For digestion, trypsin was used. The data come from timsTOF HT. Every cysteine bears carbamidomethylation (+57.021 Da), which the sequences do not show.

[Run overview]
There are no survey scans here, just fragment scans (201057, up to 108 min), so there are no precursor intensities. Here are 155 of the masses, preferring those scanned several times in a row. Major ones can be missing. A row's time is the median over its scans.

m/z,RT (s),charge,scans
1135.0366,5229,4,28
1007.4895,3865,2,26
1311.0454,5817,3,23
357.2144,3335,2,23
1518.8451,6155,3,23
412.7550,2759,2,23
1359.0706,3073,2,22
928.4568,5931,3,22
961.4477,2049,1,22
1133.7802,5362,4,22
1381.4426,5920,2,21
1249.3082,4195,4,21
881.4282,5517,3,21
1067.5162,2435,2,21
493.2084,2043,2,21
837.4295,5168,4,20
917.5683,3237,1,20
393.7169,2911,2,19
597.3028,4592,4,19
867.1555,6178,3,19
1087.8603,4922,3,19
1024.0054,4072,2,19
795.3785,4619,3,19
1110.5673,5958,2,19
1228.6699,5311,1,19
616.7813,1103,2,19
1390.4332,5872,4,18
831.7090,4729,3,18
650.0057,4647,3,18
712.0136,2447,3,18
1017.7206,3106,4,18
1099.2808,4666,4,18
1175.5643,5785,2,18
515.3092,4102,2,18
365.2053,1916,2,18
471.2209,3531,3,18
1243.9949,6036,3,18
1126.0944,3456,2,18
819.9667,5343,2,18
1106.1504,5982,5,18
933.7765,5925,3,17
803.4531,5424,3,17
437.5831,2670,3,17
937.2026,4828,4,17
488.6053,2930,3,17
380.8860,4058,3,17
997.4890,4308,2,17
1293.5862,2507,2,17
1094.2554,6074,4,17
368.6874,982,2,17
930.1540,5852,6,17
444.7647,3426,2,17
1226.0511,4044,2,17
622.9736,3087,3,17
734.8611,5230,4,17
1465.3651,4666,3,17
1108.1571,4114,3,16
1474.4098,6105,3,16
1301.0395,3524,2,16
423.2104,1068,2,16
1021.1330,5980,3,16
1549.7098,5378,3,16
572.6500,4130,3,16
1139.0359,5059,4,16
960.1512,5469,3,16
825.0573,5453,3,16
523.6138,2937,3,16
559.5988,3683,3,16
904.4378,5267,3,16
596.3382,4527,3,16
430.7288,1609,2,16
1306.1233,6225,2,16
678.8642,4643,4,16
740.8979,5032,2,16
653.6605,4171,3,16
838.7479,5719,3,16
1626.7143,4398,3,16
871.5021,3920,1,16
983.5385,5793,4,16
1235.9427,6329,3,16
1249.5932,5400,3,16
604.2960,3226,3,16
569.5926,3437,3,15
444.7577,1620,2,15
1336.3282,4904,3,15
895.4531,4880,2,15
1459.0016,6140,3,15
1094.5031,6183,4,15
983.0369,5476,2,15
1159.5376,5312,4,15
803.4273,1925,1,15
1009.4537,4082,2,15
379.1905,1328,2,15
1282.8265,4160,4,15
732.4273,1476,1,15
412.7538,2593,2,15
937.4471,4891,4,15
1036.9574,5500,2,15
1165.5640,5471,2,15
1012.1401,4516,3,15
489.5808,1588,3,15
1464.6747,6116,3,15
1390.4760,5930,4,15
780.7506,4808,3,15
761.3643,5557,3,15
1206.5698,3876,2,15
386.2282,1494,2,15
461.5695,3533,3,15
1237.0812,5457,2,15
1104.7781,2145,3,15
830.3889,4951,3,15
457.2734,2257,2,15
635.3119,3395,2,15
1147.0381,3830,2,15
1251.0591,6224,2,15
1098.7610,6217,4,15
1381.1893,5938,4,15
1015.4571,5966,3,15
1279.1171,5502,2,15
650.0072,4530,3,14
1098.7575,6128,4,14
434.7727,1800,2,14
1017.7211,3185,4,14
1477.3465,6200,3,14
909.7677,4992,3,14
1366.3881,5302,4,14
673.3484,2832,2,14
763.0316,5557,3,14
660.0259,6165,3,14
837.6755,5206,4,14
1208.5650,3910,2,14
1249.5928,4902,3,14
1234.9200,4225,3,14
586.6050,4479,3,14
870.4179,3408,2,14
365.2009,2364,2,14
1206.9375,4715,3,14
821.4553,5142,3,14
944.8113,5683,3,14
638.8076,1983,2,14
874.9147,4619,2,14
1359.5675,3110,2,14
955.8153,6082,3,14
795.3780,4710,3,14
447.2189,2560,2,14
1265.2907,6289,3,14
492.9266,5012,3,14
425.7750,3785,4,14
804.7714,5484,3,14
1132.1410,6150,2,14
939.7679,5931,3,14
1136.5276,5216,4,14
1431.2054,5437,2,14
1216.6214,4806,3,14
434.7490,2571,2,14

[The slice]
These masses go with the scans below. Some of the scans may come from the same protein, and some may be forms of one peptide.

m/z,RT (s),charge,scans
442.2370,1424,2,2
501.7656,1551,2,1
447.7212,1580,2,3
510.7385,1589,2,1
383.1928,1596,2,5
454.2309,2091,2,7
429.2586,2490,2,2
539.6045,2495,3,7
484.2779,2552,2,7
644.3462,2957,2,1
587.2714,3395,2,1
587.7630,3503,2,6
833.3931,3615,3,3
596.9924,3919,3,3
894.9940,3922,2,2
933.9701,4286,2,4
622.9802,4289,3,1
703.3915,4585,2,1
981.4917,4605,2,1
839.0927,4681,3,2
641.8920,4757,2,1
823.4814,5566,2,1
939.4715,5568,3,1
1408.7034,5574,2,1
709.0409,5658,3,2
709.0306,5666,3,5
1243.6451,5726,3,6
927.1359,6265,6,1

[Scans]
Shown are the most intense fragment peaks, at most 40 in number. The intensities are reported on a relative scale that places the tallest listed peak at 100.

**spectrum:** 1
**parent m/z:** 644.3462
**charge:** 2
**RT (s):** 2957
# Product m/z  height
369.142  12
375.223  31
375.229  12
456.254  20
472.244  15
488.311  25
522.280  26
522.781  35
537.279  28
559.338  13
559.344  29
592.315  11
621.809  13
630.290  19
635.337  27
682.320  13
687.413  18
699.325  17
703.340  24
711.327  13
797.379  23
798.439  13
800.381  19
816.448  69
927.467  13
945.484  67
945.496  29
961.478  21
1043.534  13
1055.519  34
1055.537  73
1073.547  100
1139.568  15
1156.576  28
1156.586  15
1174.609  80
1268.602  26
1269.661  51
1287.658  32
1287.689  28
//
Assignment: LTQEEQALLDK, almost certain, 99%
Fragment matches: 375.223 -> y3; 488.311 -> y4; 559.344 -> y5; 687.413 -> y6; 816.448 -> y7; 945.484 -> y8; 1073.547 -> y9; 537.279 -> y9²⁺; 1174.609 -> y10; 472.244 -> b4; 800.381 -> b7; 798.439 -> y7-H2O; 927.467 -> y8-H2O; 1055.537 -> y9-H2O; 1156.586 -> y10-H2O; 711.327 -> b6-H2O; 635.337 -> p-H2O²⁺; 1287.689 -> p

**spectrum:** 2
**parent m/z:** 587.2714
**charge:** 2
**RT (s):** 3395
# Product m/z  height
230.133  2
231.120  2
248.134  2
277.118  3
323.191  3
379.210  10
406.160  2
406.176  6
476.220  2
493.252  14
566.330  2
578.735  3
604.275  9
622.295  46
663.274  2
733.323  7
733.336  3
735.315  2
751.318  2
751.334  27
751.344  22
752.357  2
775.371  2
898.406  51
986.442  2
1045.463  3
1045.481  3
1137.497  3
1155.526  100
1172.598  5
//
Assignment: QFFEENGFR, almost certain, 99%
Fragment matches: 379.210 -> y3; 493.252 -> y4; 622.295 -> y5; 751.334 -> y6; 898.406 -> y7; 1045.481 -> y8; 733.323 -> y6-H2O; 406.176 -> b3-NH3; 663.274 -> b5-H2O; 277.118 -> int. FE; 406.160 -> int. FEE

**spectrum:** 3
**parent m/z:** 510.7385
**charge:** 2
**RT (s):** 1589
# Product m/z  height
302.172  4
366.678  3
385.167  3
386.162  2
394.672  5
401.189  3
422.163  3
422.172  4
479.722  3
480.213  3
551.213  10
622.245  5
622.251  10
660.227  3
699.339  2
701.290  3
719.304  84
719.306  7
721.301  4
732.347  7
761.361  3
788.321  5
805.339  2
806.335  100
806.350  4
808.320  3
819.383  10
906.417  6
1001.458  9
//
Assignment: TLSPAECDK, almost certain, 99%
Fragment matches: 422.172 -> y3; 551.213 -> y4; 622.251 -> y5; 719.304 -> y6; 806.335 -> y7; 302.172 -> b3; 701.290 -> y6-H2O; 788.321 -> y7-H2O

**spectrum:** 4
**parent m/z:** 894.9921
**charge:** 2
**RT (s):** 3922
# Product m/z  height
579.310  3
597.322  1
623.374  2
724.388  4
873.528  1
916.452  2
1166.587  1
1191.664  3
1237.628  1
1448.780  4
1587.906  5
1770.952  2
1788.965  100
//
Assignment: VLEPLAHIAADDQQLR, highly likely, 90%
Fragment matches: 916.452 -> y8; 1166.587 -> y10; 1237.628 -> y11; 724.388 -> y13²⁺; 623.374 -> b6; 873.528 -> b8; 1788.965 -> p

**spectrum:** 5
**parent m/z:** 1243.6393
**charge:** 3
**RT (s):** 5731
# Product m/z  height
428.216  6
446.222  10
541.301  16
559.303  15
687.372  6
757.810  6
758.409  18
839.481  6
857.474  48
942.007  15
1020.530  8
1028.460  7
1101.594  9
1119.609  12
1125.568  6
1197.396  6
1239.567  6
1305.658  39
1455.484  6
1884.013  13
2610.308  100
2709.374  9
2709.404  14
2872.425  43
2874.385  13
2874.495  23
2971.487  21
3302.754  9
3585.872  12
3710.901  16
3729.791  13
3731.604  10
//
Assignment: GSITSIQAVYVPADDLTDPSPATTFAHLDATVVLSR, about even, 60%
Fragment matches: 942.007 -> y18²⁺; 2610.308 -> y25; 1305.658 -> y25²⁺; 2709.374 -> y26; 2872.425 -> y27; 2971.487 -> y28; 446.222 -> b5; 559.303 -> b6; 687.372 -> b7; 758.409 -> b8; 857.474 -> b9; 1020.530 -> b10; 1119.609 -> b11; 428.216 -> b5-H2O; 541.301 -> b6-H2O; 1101.594 -> b11-H2O

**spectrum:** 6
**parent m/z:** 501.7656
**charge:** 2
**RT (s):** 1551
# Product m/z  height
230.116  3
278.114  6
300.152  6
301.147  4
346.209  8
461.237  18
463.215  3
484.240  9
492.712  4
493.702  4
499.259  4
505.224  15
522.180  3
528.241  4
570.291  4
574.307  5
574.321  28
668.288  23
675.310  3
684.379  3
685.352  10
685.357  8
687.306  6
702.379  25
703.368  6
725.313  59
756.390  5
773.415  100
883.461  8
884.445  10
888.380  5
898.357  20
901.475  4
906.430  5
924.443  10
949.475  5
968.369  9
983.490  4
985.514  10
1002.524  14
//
Assignment: TQAQLDAAGK, almost certain, 99%
Fragment matches: 346.209 -> y4; 461.237 -> y5; 574.321 -> y6; 702.379 -> y7; 773.415 -> y8; 901.475 -> y9; 230.116 -> b2; 301.147 -> b3; 685.352 -> y7-NH3; 756.390 -> y8-NH3; 883.461 -> y9-H2O; 884.445 -> y9-NH3; 1002.524 -> p
Likely co-fragmented peptide: NYGYGEDGK, 2+, precursor 501.71. Ions: 278.114 -> b2; 505.224 -> y5; 668.288 -> y6; 725.313 -> y7; 888.380 -> y8

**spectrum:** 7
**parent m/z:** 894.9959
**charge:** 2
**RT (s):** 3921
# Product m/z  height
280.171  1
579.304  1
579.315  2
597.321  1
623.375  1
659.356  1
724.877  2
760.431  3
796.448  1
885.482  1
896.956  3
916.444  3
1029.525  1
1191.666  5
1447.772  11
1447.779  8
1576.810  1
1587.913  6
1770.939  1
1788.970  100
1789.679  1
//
Assignment: VLEPLAHIAADDQQLR, highly likely, 90%
Fragment matches: 659.356 -> y5; 916.444 -> y8; 1029.525 -> y9; 1447.772 -> y13; 1576.810 -> y14; 623.375 -> b6; 760.431 -> b7

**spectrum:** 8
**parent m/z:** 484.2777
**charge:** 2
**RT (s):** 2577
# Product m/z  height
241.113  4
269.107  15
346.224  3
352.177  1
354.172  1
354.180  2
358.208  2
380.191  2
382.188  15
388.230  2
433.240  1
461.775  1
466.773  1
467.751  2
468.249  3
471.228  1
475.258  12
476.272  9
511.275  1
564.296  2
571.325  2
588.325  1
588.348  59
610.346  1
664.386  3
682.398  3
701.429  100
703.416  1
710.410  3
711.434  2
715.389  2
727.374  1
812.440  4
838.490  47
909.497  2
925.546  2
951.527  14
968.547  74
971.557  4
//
Assignment: EHLKRER, about even, 50%
Fragment matches: 588.348 -> y4; 701.429 -> y5; 838.490 -> y6; 380.191 -> b3; 664.386 -> b5; 571.325 -> y4-NH3; 475.258 -> p-H2O²⁺

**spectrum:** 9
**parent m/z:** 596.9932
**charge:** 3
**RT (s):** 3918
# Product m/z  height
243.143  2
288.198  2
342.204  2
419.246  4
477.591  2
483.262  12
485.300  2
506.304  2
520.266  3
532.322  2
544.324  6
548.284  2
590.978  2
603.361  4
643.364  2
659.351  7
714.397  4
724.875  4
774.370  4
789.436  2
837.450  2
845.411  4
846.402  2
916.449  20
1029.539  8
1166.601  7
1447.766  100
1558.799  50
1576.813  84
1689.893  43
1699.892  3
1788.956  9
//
The same neutral mass as scan 7, in a different charge state and at about the same time. Shared peaks include scan 7's y5, y8, y9, y13 and y14.
Assignment: VLEPLAHIAADDQQLR, almost certain, 99%
Fragment matches: 288.198 -> y2; 544.324 -> y4; 659.351 -> y5; 774.370 -> y6; 845.411 -> y7; 916.449 -> y8; 1029.539 -> y9; 1166.601 -> y10; 1447.766 -> y13; 483.262 -> y13³⁺; 1576.813 -> y14; 1689.893 -> y15; 342.204 -> b3; 1558.799 -> y14-H2O; 590.978 -> p-H2O³⁺; 1788.956 -> p; 532.322 -> int. PLAHI; 603.361 -> int. PLAHIA

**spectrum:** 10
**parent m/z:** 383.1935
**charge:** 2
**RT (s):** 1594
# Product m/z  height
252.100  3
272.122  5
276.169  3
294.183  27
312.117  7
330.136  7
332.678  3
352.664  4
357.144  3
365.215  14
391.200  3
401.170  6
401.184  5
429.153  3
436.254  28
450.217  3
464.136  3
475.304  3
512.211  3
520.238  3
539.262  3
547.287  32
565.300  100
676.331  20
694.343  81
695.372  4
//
Assignment: AEEAAFK, almost certain, 99%
Fragment matches: 294.183 -> y2; 365.215 -> y3; 436.254 -> y4; 565.300 -> y5; 694.343 -> y6; 330.136 -> b3; 401.170 -> b4; 547.287 -> y5-H2O; 676.331 -> y6-H2O; 312.117 -> b3-H2O

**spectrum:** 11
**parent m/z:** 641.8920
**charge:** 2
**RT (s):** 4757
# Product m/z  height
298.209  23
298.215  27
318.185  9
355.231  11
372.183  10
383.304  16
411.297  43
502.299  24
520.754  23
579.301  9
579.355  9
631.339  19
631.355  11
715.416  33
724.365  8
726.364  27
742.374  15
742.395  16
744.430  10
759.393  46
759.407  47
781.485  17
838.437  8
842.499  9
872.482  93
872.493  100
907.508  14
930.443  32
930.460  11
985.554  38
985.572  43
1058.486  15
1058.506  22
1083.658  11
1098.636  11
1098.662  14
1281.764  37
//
Assignment: LALLLQELQNK, almost certain, 99%
Fragment matches: 502.299 -> y4; 631.339 -> y5; 759.393 -> y6; 872.482 -> y7; 985.572 -> y8; 1098.662 -> y9; 298.215 -> b3; 411.297 -> b4; 781.485 -> b7; 372.183 -> y3-NH3; 742.374 -> y6-NH3; 383.304 -> a4

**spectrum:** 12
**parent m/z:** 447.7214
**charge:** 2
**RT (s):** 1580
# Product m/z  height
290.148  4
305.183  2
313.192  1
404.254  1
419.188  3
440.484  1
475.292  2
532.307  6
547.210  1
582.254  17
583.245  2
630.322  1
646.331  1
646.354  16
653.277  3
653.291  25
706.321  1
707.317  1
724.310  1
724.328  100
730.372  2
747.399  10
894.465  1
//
Assignment: AVAAYEDR, almost certain, 99%
Fragment matches: 290.148 -> y2; 419.188 -> y3; 582.254 -> y4; 653.291 -> y5; 724.328 -> y6; 706.321 -> y6-H2O
Likely co-fragmented peptide: FTNGAVTGK, 2+, precursor 447.74. Ions: 305.183 -> y3; 404.254 -> y4; 475.292 -> y5; 532.307 -> y6; 646.354 -> y7; 747.399 -> y8

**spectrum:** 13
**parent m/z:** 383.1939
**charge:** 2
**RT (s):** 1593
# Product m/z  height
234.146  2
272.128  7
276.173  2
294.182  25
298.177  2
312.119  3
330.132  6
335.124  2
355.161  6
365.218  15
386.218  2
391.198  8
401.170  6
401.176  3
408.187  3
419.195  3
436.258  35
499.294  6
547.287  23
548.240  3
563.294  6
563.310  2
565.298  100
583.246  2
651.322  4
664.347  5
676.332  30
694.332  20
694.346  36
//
Same precursor as scan 10 and at about the same time. The peaks in common include that scan's b3, b4, y2, y3, y4, y5 and y6.
Assignment: AEEAAFK, almost certain, 99%
Fragment matches: 294.182 -> y2; 365.218 -> y3; 436.258 -> y4; 565.298 -> y5; 694.346 -> y6; 330.132 -> b3; 401.170 -> b4; 276.173 -> y2-H2O; 547.287 -> y5-H2O; 676.332 -> y6-H2O; 312.119 -> b3-H2O; 272.128 -> int. EAA; 419.195 -> int. EAAF

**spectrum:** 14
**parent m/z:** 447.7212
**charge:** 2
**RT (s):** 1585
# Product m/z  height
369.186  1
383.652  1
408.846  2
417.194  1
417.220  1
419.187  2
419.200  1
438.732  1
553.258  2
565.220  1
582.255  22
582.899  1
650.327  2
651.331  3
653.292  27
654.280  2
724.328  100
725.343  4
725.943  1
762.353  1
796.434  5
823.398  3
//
The same precursor as scan 12 and at about the same time. The peaks in common include that scan's y3, y4, y5 and y6.
Assignment: AVAAYEDR, almost certain, 99%
Fragment matches: 419.187 -> y3; 582.255 -> y4; 653.292 -> y5; 724.328 -> y6; 823.398 -> y7

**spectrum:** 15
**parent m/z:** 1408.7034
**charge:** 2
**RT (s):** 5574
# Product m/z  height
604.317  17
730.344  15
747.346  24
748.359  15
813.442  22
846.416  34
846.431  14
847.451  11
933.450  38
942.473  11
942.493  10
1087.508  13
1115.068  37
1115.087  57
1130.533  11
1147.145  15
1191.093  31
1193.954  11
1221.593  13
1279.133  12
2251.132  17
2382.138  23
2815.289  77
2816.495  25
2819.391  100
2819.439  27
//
Assignment: LFEEEVVSPTVVMELGDEPLQGAEAK, about even, 60%
Fragment matches: 813.442 -> y8; 942.493 -> y9; 942.473 -> y18²⁺; 747.346 -> b6; 846.431 -> b7; 933.450 -> b8; 2382.138 -> b22-NH3

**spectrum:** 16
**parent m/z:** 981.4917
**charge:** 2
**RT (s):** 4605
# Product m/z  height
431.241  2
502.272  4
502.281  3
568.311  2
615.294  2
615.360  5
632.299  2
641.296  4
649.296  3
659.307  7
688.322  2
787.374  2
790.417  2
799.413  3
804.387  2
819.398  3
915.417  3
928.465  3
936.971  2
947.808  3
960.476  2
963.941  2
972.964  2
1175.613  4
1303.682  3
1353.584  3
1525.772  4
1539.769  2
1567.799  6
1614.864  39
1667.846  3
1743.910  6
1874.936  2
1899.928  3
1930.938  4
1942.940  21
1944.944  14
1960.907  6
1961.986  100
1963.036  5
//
Assignment: SMEPTLQQGDFILANAAR, almost certain, 99%
Fragment matches: 431.241 -> y4; 502.272 -> y5; 615.360 -> y6; 1175.613 -> y11; 1303.682 -> y12; 1614.864 -> y15; 1743.910 -> y16; 1874.936 -> y17; 659.307 -> b6; 787.374 -> b7; 915.417 -> b8; 799.413 -> y15-NH3²⁺; 641.296 -> b6-H2O; 972.964 -> p-NH3²⁺; 1961.986 -> p; 568.311 -> int. PTLQQ

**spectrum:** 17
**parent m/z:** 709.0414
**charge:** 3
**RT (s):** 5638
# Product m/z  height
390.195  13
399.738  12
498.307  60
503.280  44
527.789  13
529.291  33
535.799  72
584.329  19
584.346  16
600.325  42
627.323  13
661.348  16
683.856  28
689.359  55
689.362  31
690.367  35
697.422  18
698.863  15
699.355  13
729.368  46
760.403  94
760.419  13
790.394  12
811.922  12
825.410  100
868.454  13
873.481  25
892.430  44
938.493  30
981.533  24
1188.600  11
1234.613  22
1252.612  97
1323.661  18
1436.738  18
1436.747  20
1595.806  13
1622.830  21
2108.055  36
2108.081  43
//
Assignment: RDLLPDDIANELAWLQDK, highly likely, 90%
Fragment matches: 390.195 -> y3; 503.280 -> y4; 689.362 -> y5; 760.403 -> y6; 873.481 -> y7; 498.307 -> b4; 825.410 -> b7; 938.493 -> b8; 1252.612 -> b11; 1436.738 -> b13; 1622.830 -> b14; 811.922 -> b14²⁺; 868.454 -> b15²⁺; 699.355 -> y12-H2O²⁺; 1234.613 -> b11-H2O

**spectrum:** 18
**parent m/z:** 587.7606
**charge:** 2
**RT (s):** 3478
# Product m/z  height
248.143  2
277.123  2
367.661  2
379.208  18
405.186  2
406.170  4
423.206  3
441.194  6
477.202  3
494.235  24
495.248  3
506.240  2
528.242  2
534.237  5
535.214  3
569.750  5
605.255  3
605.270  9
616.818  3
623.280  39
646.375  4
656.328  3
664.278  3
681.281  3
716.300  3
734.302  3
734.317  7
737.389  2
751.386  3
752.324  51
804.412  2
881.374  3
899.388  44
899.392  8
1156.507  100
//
Against scan 2, this peptide measures about 0.98 Da heavier. The peaks in common include scan 2's y3. Moved by the same mass: that scan's y4 to 494.235, y5 to 623.280, y6 to 752.324, y7 to 899.388.
Assignment: QFFEEN[+0.9840]GFR, almost certain, 99%
Fragment matches: 379.208 -> y3; 494.235 -> y4; 623.280 -> y5; 752.324 -> y6; 899.388 -> y7; 423.206 -> b3; 681.281 -> b5; 477.202 -> y4-NH3; 605.270 -> y5-H2O; 734.317 -> y6-H2O; 367.661 -> y6-H2O²⁺; 881.374 -> y7-H2O; 441.194 -> y7-H2O²⁺; 405.186 -> b3-H2O; 406.170 -> b3-NH3; 534.237 -> b4-H2O; 535.214 -> b4-NH3; 248.143 -> a2

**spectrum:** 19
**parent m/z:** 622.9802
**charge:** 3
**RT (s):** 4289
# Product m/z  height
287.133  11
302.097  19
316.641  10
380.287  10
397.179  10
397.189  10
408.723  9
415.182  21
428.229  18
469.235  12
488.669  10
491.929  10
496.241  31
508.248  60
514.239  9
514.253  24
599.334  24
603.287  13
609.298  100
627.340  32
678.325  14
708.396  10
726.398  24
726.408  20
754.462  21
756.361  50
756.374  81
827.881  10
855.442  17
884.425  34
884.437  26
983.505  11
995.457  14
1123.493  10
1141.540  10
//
Assignment: VIEDGIVEQQFTGFER, almost certain, 99%
Fragment matches: 508.248 -> y4; 609.298 -> y5; 756.361 -> y6; 884.425 -> y7; 1141.540 -> y9; 827.881 -> y14²⁺; 514.253 -> b5; 627.340 -> b6; 726.408 -> b7; 855.442 -> b8; 983.505 -> b9; 287.133 -> y2-NH3; 995.457 -> y8-NH3; 496.241 -> b5-H2O; 708.396 -> b7-H2O; 302.097 -> int. EDG; 415.182 -> int. IEDG

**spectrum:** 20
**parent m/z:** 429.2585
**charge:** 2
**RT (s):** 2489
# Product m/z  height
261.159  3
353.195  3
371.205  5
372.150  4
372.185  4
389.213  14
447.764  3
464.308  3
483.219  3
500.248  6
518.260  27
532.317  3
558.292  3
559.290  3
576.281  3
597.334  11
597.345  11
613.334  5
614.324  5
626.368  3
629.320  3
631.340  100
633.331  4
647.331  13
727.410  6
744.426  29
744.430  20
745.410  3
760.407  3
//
Assignment: LLLEQGGK, highly likely, 95%
Fragment matches: 261.159 -> y3; 389.213 -> y4; 518.260 -> y5; 631.340 -> y6; 744.426 -> y7; 371.205 -> y4-H2O; 372.185 -> y4-NH3; 500.248 -> y5-H2O; 613.334 -> y6-H2O; 614.324 -> y6-NH3; 727.410 -> y7-NH3; 372.150 -> int. EQGG

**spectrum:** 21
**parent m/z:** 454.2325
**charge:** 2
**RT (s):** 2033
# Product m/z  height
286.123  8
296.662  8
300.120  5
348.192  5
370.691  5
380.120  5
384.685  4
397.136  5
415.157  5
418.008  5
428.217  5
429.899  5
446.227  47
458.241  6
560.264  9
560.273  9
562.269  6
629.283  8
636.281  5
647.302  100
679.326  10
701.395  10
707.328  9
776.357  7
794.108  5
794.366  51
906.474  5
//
Assignment: LFSNPDSK, almost certain, 98%
Fragment matches: 446.227 -> y4; 560.264 -> y5; 647.302 -> y6; 794.366 -> y7; 348.192 -> b3; 428.217 -> y4-H2O; 629.283 -> y6-H2O; 776.357 -> y7-H2O; 300.120 -> int. PDS

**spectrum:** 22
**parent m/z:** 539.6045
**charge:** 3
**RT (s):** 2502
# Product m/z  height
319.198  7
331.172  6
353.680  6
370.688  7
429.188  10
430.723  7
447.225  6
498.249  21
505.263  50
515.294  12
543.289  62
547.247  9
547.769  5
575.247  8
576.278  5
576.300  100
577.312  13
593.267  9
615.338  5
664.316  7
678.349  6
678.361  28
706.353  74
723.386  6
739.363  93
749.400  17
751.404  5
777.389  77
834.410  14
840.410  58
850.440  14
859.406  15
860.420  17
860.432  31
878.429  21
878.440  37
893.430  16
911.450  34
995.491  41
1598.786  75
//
Assignment: SRGELYATYAGETAK, almost certain, 99%
Fragment matches: 319.198 -> y3; 505.263 -> y5; 576.300 -> y6; 739.363 -> y7; 840.410 -> y8; 911.450 -> y9; 543.289 -> b5; 706.353 -> b6; 353.680 -> b6²⁺; 777.389 -> b7; 878.440 -> b8; 893.430 -> y9-H2O; 447.225 -> y9-H2O²⁺; 860.420 -> b8-H2O; 547.769 -> b10-H2O²⁺; 576.278 -> b11-H2O²⁺; 515.294 -> a5; 678.361 -> a6; 749.400 -> a7; 850.440 -> a8

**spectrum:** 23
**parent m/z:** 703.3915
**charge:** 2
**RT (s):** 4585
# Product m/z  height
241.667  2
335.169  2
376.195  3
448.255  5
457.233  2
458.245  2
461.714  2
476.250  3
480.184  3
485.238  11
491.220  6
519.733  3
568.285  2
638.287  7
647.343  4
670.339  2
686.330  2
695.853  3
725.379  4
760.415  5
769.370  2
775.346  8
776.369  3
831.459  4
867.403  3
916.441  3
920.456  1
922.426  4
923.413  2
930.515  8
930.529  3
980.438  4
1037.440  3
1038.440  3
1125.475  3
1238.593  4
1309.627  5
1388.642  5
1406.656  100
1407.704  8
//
Assignment: FSAGLVALDLNTGK, highly likely, 90%
Fragment matches: 647.343 -> y6; 760.415 -> y7; 831.459 -> y8; 930.529 -> y9; 476.250 -> b5; 458.245 -> b5-H2O; 448.255 -> a5

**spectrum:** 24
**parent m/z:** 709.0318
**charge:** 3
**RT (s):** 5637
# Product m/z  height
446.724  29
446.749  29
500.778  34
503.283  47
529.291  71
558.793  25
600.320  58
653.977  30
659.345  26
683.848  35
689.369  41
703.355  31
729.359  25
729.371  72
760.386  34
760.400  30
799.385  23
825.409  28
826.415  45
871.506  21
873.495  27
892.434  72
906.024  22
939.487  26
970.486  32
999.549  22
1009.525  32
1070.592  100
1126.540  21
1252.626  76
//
Same precursor as scan 17 and at about the same time. Shared peaks include scan 17's b7, b11, y4, y5, y6 and y7.
Assignment: RDLLPDDIANELAWLQDK, highly likely, 90%
Fragment matches: 503.283 -> y4; 689.369 -> y5; 760.400 -> y6; 873.495 -> y7; 558.793 -> y9²⁺; 825.409 -> b7; 1009.525 -> b9; 1252.626 -> b11; 703.355 -> p-NH3³⁺

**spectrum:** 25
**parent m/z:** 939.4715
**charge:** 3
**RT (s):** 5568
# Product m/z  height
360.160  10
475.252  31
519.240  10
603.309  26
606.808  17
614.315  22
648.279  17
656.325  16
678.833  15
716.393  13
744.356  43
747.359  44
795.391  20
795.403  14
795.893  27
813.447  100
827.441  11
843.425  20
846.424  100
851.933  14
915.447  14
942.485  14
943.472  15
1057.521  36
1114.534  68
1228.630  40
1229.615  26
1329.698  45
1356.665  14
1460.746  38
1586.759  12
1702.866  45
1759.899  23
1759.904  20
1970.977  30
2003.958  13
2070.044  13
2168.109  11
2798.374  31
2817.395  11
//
Assignment: LFEEEVVSPTVVMELGDEPLQGAEAK, almost certain, 99%
Fragment matches: 475.252 -> y5; 603.309 -> y6; 716.393 -> y7; 813.447 -> y8; 942.485 -> y9; 1057.521 -> y10; 1114.534 -> y11; 614.315 -> y12²⁺; 1356.665 -> y13; 678.833 -> y13²⁺; 744.356 -> y14²⁺; 1586.759 -> y15; 843.425 -> y16²⁺; 1970.977 -> y19; 2070.044 -> y20; 519.240 -> b4; 648.279 -> b5; 747.359 -> b6; 846.424 -> b7; 1329.698 -> b12; 1460.746 -> b13; 1702.866 -> b15; 1759.899 -> b16; 2003.958 -> b18; 915.447 -> b8-H2O; 360.160 -> int. VME

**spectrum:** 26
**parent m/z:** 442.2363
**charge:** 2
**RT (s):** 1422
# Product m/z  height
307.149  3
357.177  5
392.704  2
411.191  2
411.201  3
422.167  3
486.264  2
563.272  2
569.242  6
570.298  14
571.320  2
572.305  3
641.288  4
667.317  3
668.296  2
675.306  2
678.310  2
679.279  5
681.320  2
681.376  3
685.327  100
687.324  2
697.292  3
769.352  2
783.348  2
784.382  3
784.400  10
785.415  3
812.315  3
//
Assignment: VVDGRPGPS, almost certain, 99%
Fragment matches: 357.177 -> y4; 570.298 -> y6; 685.327 -> y7; 784.400 -> y8; 392.704 -> y8²⁺; 681.376 -> b7; 667.317 -> y7-H2O; 668.296 -> y7-NH3

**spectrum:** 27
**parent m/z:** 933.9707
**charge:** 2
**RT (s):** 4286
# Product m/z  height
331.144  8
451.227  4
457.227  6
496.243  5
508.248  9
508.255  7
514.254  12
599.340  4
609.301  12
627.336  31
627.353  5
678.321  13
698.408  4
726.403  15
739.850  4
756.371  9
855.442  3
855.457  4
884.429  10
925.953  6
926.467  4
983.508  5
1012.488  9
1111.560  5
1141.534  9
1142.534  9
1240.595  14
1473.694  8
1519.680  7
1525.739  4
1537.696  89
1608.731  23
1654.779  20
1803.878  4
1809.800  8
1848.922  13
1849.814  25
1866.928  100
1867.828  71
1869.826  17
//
The same neutral mass as scan 19, in a different charge state and at about the same time. The peaks in common include scan 19's b7, b8, b9, y4, y5, y6, y7 and y9.
Assignment: VIEDGIVEQQFTGFER, almost certain, 99%
Fragment matches: 451.227 -> y3; 508.248 -> y4; 609.301 -> y5; 756.371 -> y6; 884.429 -> y7; 1012.488 -> y8; 1141.534 -> y9; 1240.595 -> y10; 1525.739 -> y13; 1654.779 -> y14; 457.227 -> b4; 514.254 -> b5; 627.336 -> b6; 726.403 -> b7; 855.442 -> b8; 983.508 -> b9; 1111.560 -> b10; 496.243 -> b5-H2O; 599.340 -> a6; 698.408 -> a7; 1866.928 -> p; 1142.534 -> y9+i

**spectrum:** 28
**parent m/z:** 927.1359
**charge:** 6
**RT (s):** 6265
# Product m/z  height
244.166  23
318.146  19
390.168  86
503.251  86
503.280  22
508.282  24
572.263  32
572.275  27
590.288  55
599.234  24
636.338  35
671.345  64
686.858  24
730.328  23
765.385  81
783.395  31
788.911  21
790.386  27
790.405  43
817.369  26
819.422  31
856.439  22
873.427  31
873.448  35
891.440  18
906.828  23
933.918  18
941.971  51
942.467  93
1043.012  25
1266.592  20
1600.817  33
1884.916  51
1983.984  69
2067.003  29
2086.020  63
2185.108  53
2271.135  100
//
Assignment: none found

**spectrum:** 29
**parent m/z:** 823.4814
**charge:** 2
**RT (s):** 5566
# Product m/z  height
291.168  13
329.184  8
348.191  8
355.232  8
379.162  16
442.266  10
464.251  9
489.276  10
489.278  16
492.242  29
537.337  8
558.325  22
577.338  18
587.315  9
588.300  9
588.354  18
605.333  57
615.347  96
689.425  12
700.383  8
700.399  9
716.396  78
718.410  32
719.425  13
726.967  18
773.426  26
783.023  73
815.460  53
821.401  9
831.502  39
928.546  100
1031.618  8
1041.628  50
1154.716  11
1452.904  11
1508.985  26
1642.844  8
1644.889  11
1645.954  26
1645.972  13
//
Assignment: YSQLLLLVTGPLGSGK, almost certain, 99%
Fragment matches: 291.168 -> y3; 348.191 -> y4; 558.325 -> y6; 615.347 -> y7; 716.396 -> y8; 815.460 -> y9; 928.546 -> y10; 1041.628 -> y11; 1154.716 -> y12; 379.162 -> b3; 492.242 -> b4; 605.333 -> b5; 718.410 -> b6; 831.502 -> b7; 1031.618 -> b9; 689.425 -> y14-H2O²⁺; 587.315 -> b5-H2O; 588.300 -> b5-NH3; 700.399 -> b6-H2O; 464.251 -> a4; 577.338 -> a5; 1645.954 -> p; 329.184 -> int. SQL; 355.232 -> int. QLL; 442.266 -> int. SQLL

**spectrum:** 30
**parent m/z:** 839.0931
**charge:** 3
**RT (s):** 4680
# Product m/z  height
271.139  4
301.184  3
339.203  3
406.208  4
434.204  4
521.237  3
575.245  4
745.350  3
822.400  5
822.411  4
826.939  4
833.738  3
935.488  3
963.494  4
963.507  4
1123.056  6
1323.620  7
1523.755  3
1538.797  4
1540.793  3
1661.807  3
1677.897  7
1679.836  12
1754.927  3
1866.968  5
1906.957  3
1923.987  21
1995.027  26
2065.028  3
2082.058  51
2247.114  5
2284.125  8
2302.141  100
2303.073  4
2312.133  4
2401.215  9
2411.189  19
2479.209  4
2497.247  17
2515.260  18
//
Assignment: NVGYSAGNTLSDMAIYDRVEVLK, highly likely, 90%
Fragment matches: 1538.797 -> y13; 1866.968 -> y16; 1923.987 -> y17; 1995.027 -> y18; 2082.058 -> y19; 1123.056 -> y20²⁺; 2302.141 -> y21; 2401.215 -> y22; 271.139 -> b3; 434.204 -> b4; 521.237 -> b5; 1906.957 -> y17-NH3; 2065.028 -> y19-NH3; 2284.125 -> y21-H2O; 575.245 -> b6-NH3; 406.208 -> a4; 2515.260 -> p

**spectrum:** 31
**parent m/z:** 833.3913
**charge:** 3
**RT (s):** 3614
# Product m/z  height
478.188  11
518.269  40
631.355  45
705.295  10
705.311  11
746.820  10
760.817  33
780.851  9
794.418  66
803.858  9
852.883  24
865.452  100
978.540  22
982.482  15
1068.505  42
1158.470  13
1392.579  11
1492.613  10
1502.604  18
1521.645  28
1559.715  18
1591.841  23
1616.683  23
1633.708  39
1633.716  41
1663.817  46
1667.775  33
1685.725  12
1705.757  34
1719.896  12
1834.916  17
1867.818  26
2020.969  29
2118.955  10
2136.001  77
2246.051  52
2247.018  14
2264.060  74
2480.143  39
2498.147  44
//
Assignment: AYQDGEDQRDVDQLAYLTNQR, almost certain, 99%
Fragment matches: 518.269 -> y4; 631.355 -> y5; 794.418 -> y6; 865.452 -> y7; 978.540 -> y8; 1591.841 -> y13; 1719.896 -> y14; 1834.916 -> y15; 982.482 -> y16²⁺; 2020.969 -> y17; 2136.001 -> y18; 1068.505 -> y18²⁺; 2264.060 -> y19; 478.188 -> b4; 1392.579 -> b12; 760.817 -> b13²⁺; 1633.708 -> b14; 852.883 -> b15²⁺; 1867.818 -> b16; 2118.955 -> y18-NH3; 2246.051 -> y19-H2O; 2247.018 -> y19-NH3; 1502.604 -> b13-H2O; 1616.683 -> b14-NH3; 2498.147 -> p

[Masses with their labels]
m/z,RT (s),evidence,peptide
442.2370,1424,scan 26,VVDGRPGPS
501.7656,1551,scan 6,TQAQLDAAGK
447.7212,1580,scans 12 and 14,AVAAYEDR
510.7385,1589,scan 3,TLSPAECDK
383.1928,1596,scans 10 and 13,AEEAAFK
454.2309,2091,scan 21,LFSNPDSK
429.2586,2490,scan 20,LLLEQGGK
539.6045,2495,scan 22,SRGELYATYAGETAK
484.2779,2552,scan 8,EHLKRER (uncertain)
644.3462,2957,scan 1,LTQEEQALLDK
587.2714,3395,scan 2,QFFEENGFR
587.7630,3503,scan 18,QFFEEN[+0.9840]GFR
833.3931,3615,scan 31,AYQDGEDQRDVDQLAYLTNQR
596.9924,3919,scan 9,VLEPLAHIAADDQQLR
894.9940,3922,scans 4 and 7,VLEPLAHIAADDQQLR
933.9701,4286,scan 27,VIEDGIVEQQFTGFER
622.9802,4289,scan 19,VIEDGIVEQQFTGFER
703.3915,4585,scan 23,FSAGLVALDLNTGK
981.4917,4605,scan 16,SMEPTLQQGDFILANAAR
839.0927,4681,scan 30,NVGYSAGNTLSDMAIYDRVEVLK
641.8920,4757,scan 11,LALLLQELQNK
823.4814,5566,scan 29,YSQLLLLVTGPLGSGK
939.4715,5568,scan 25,LFEEEVVSPTVVMELGDEPLQGAEAK
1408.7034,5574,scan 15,LFEEEVVSPTVVMELGDEPLQGAEAK (uncertain)
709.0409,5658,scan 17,RDLLPDDIANELAWLQDK
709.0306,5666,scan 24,RDLLPDDIANELAWLQDK
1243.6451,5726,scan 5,GSITSIQAVYVPADDLTDPSPATTFAHLDATVVLSR (uncertain)
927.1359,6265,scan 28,unknown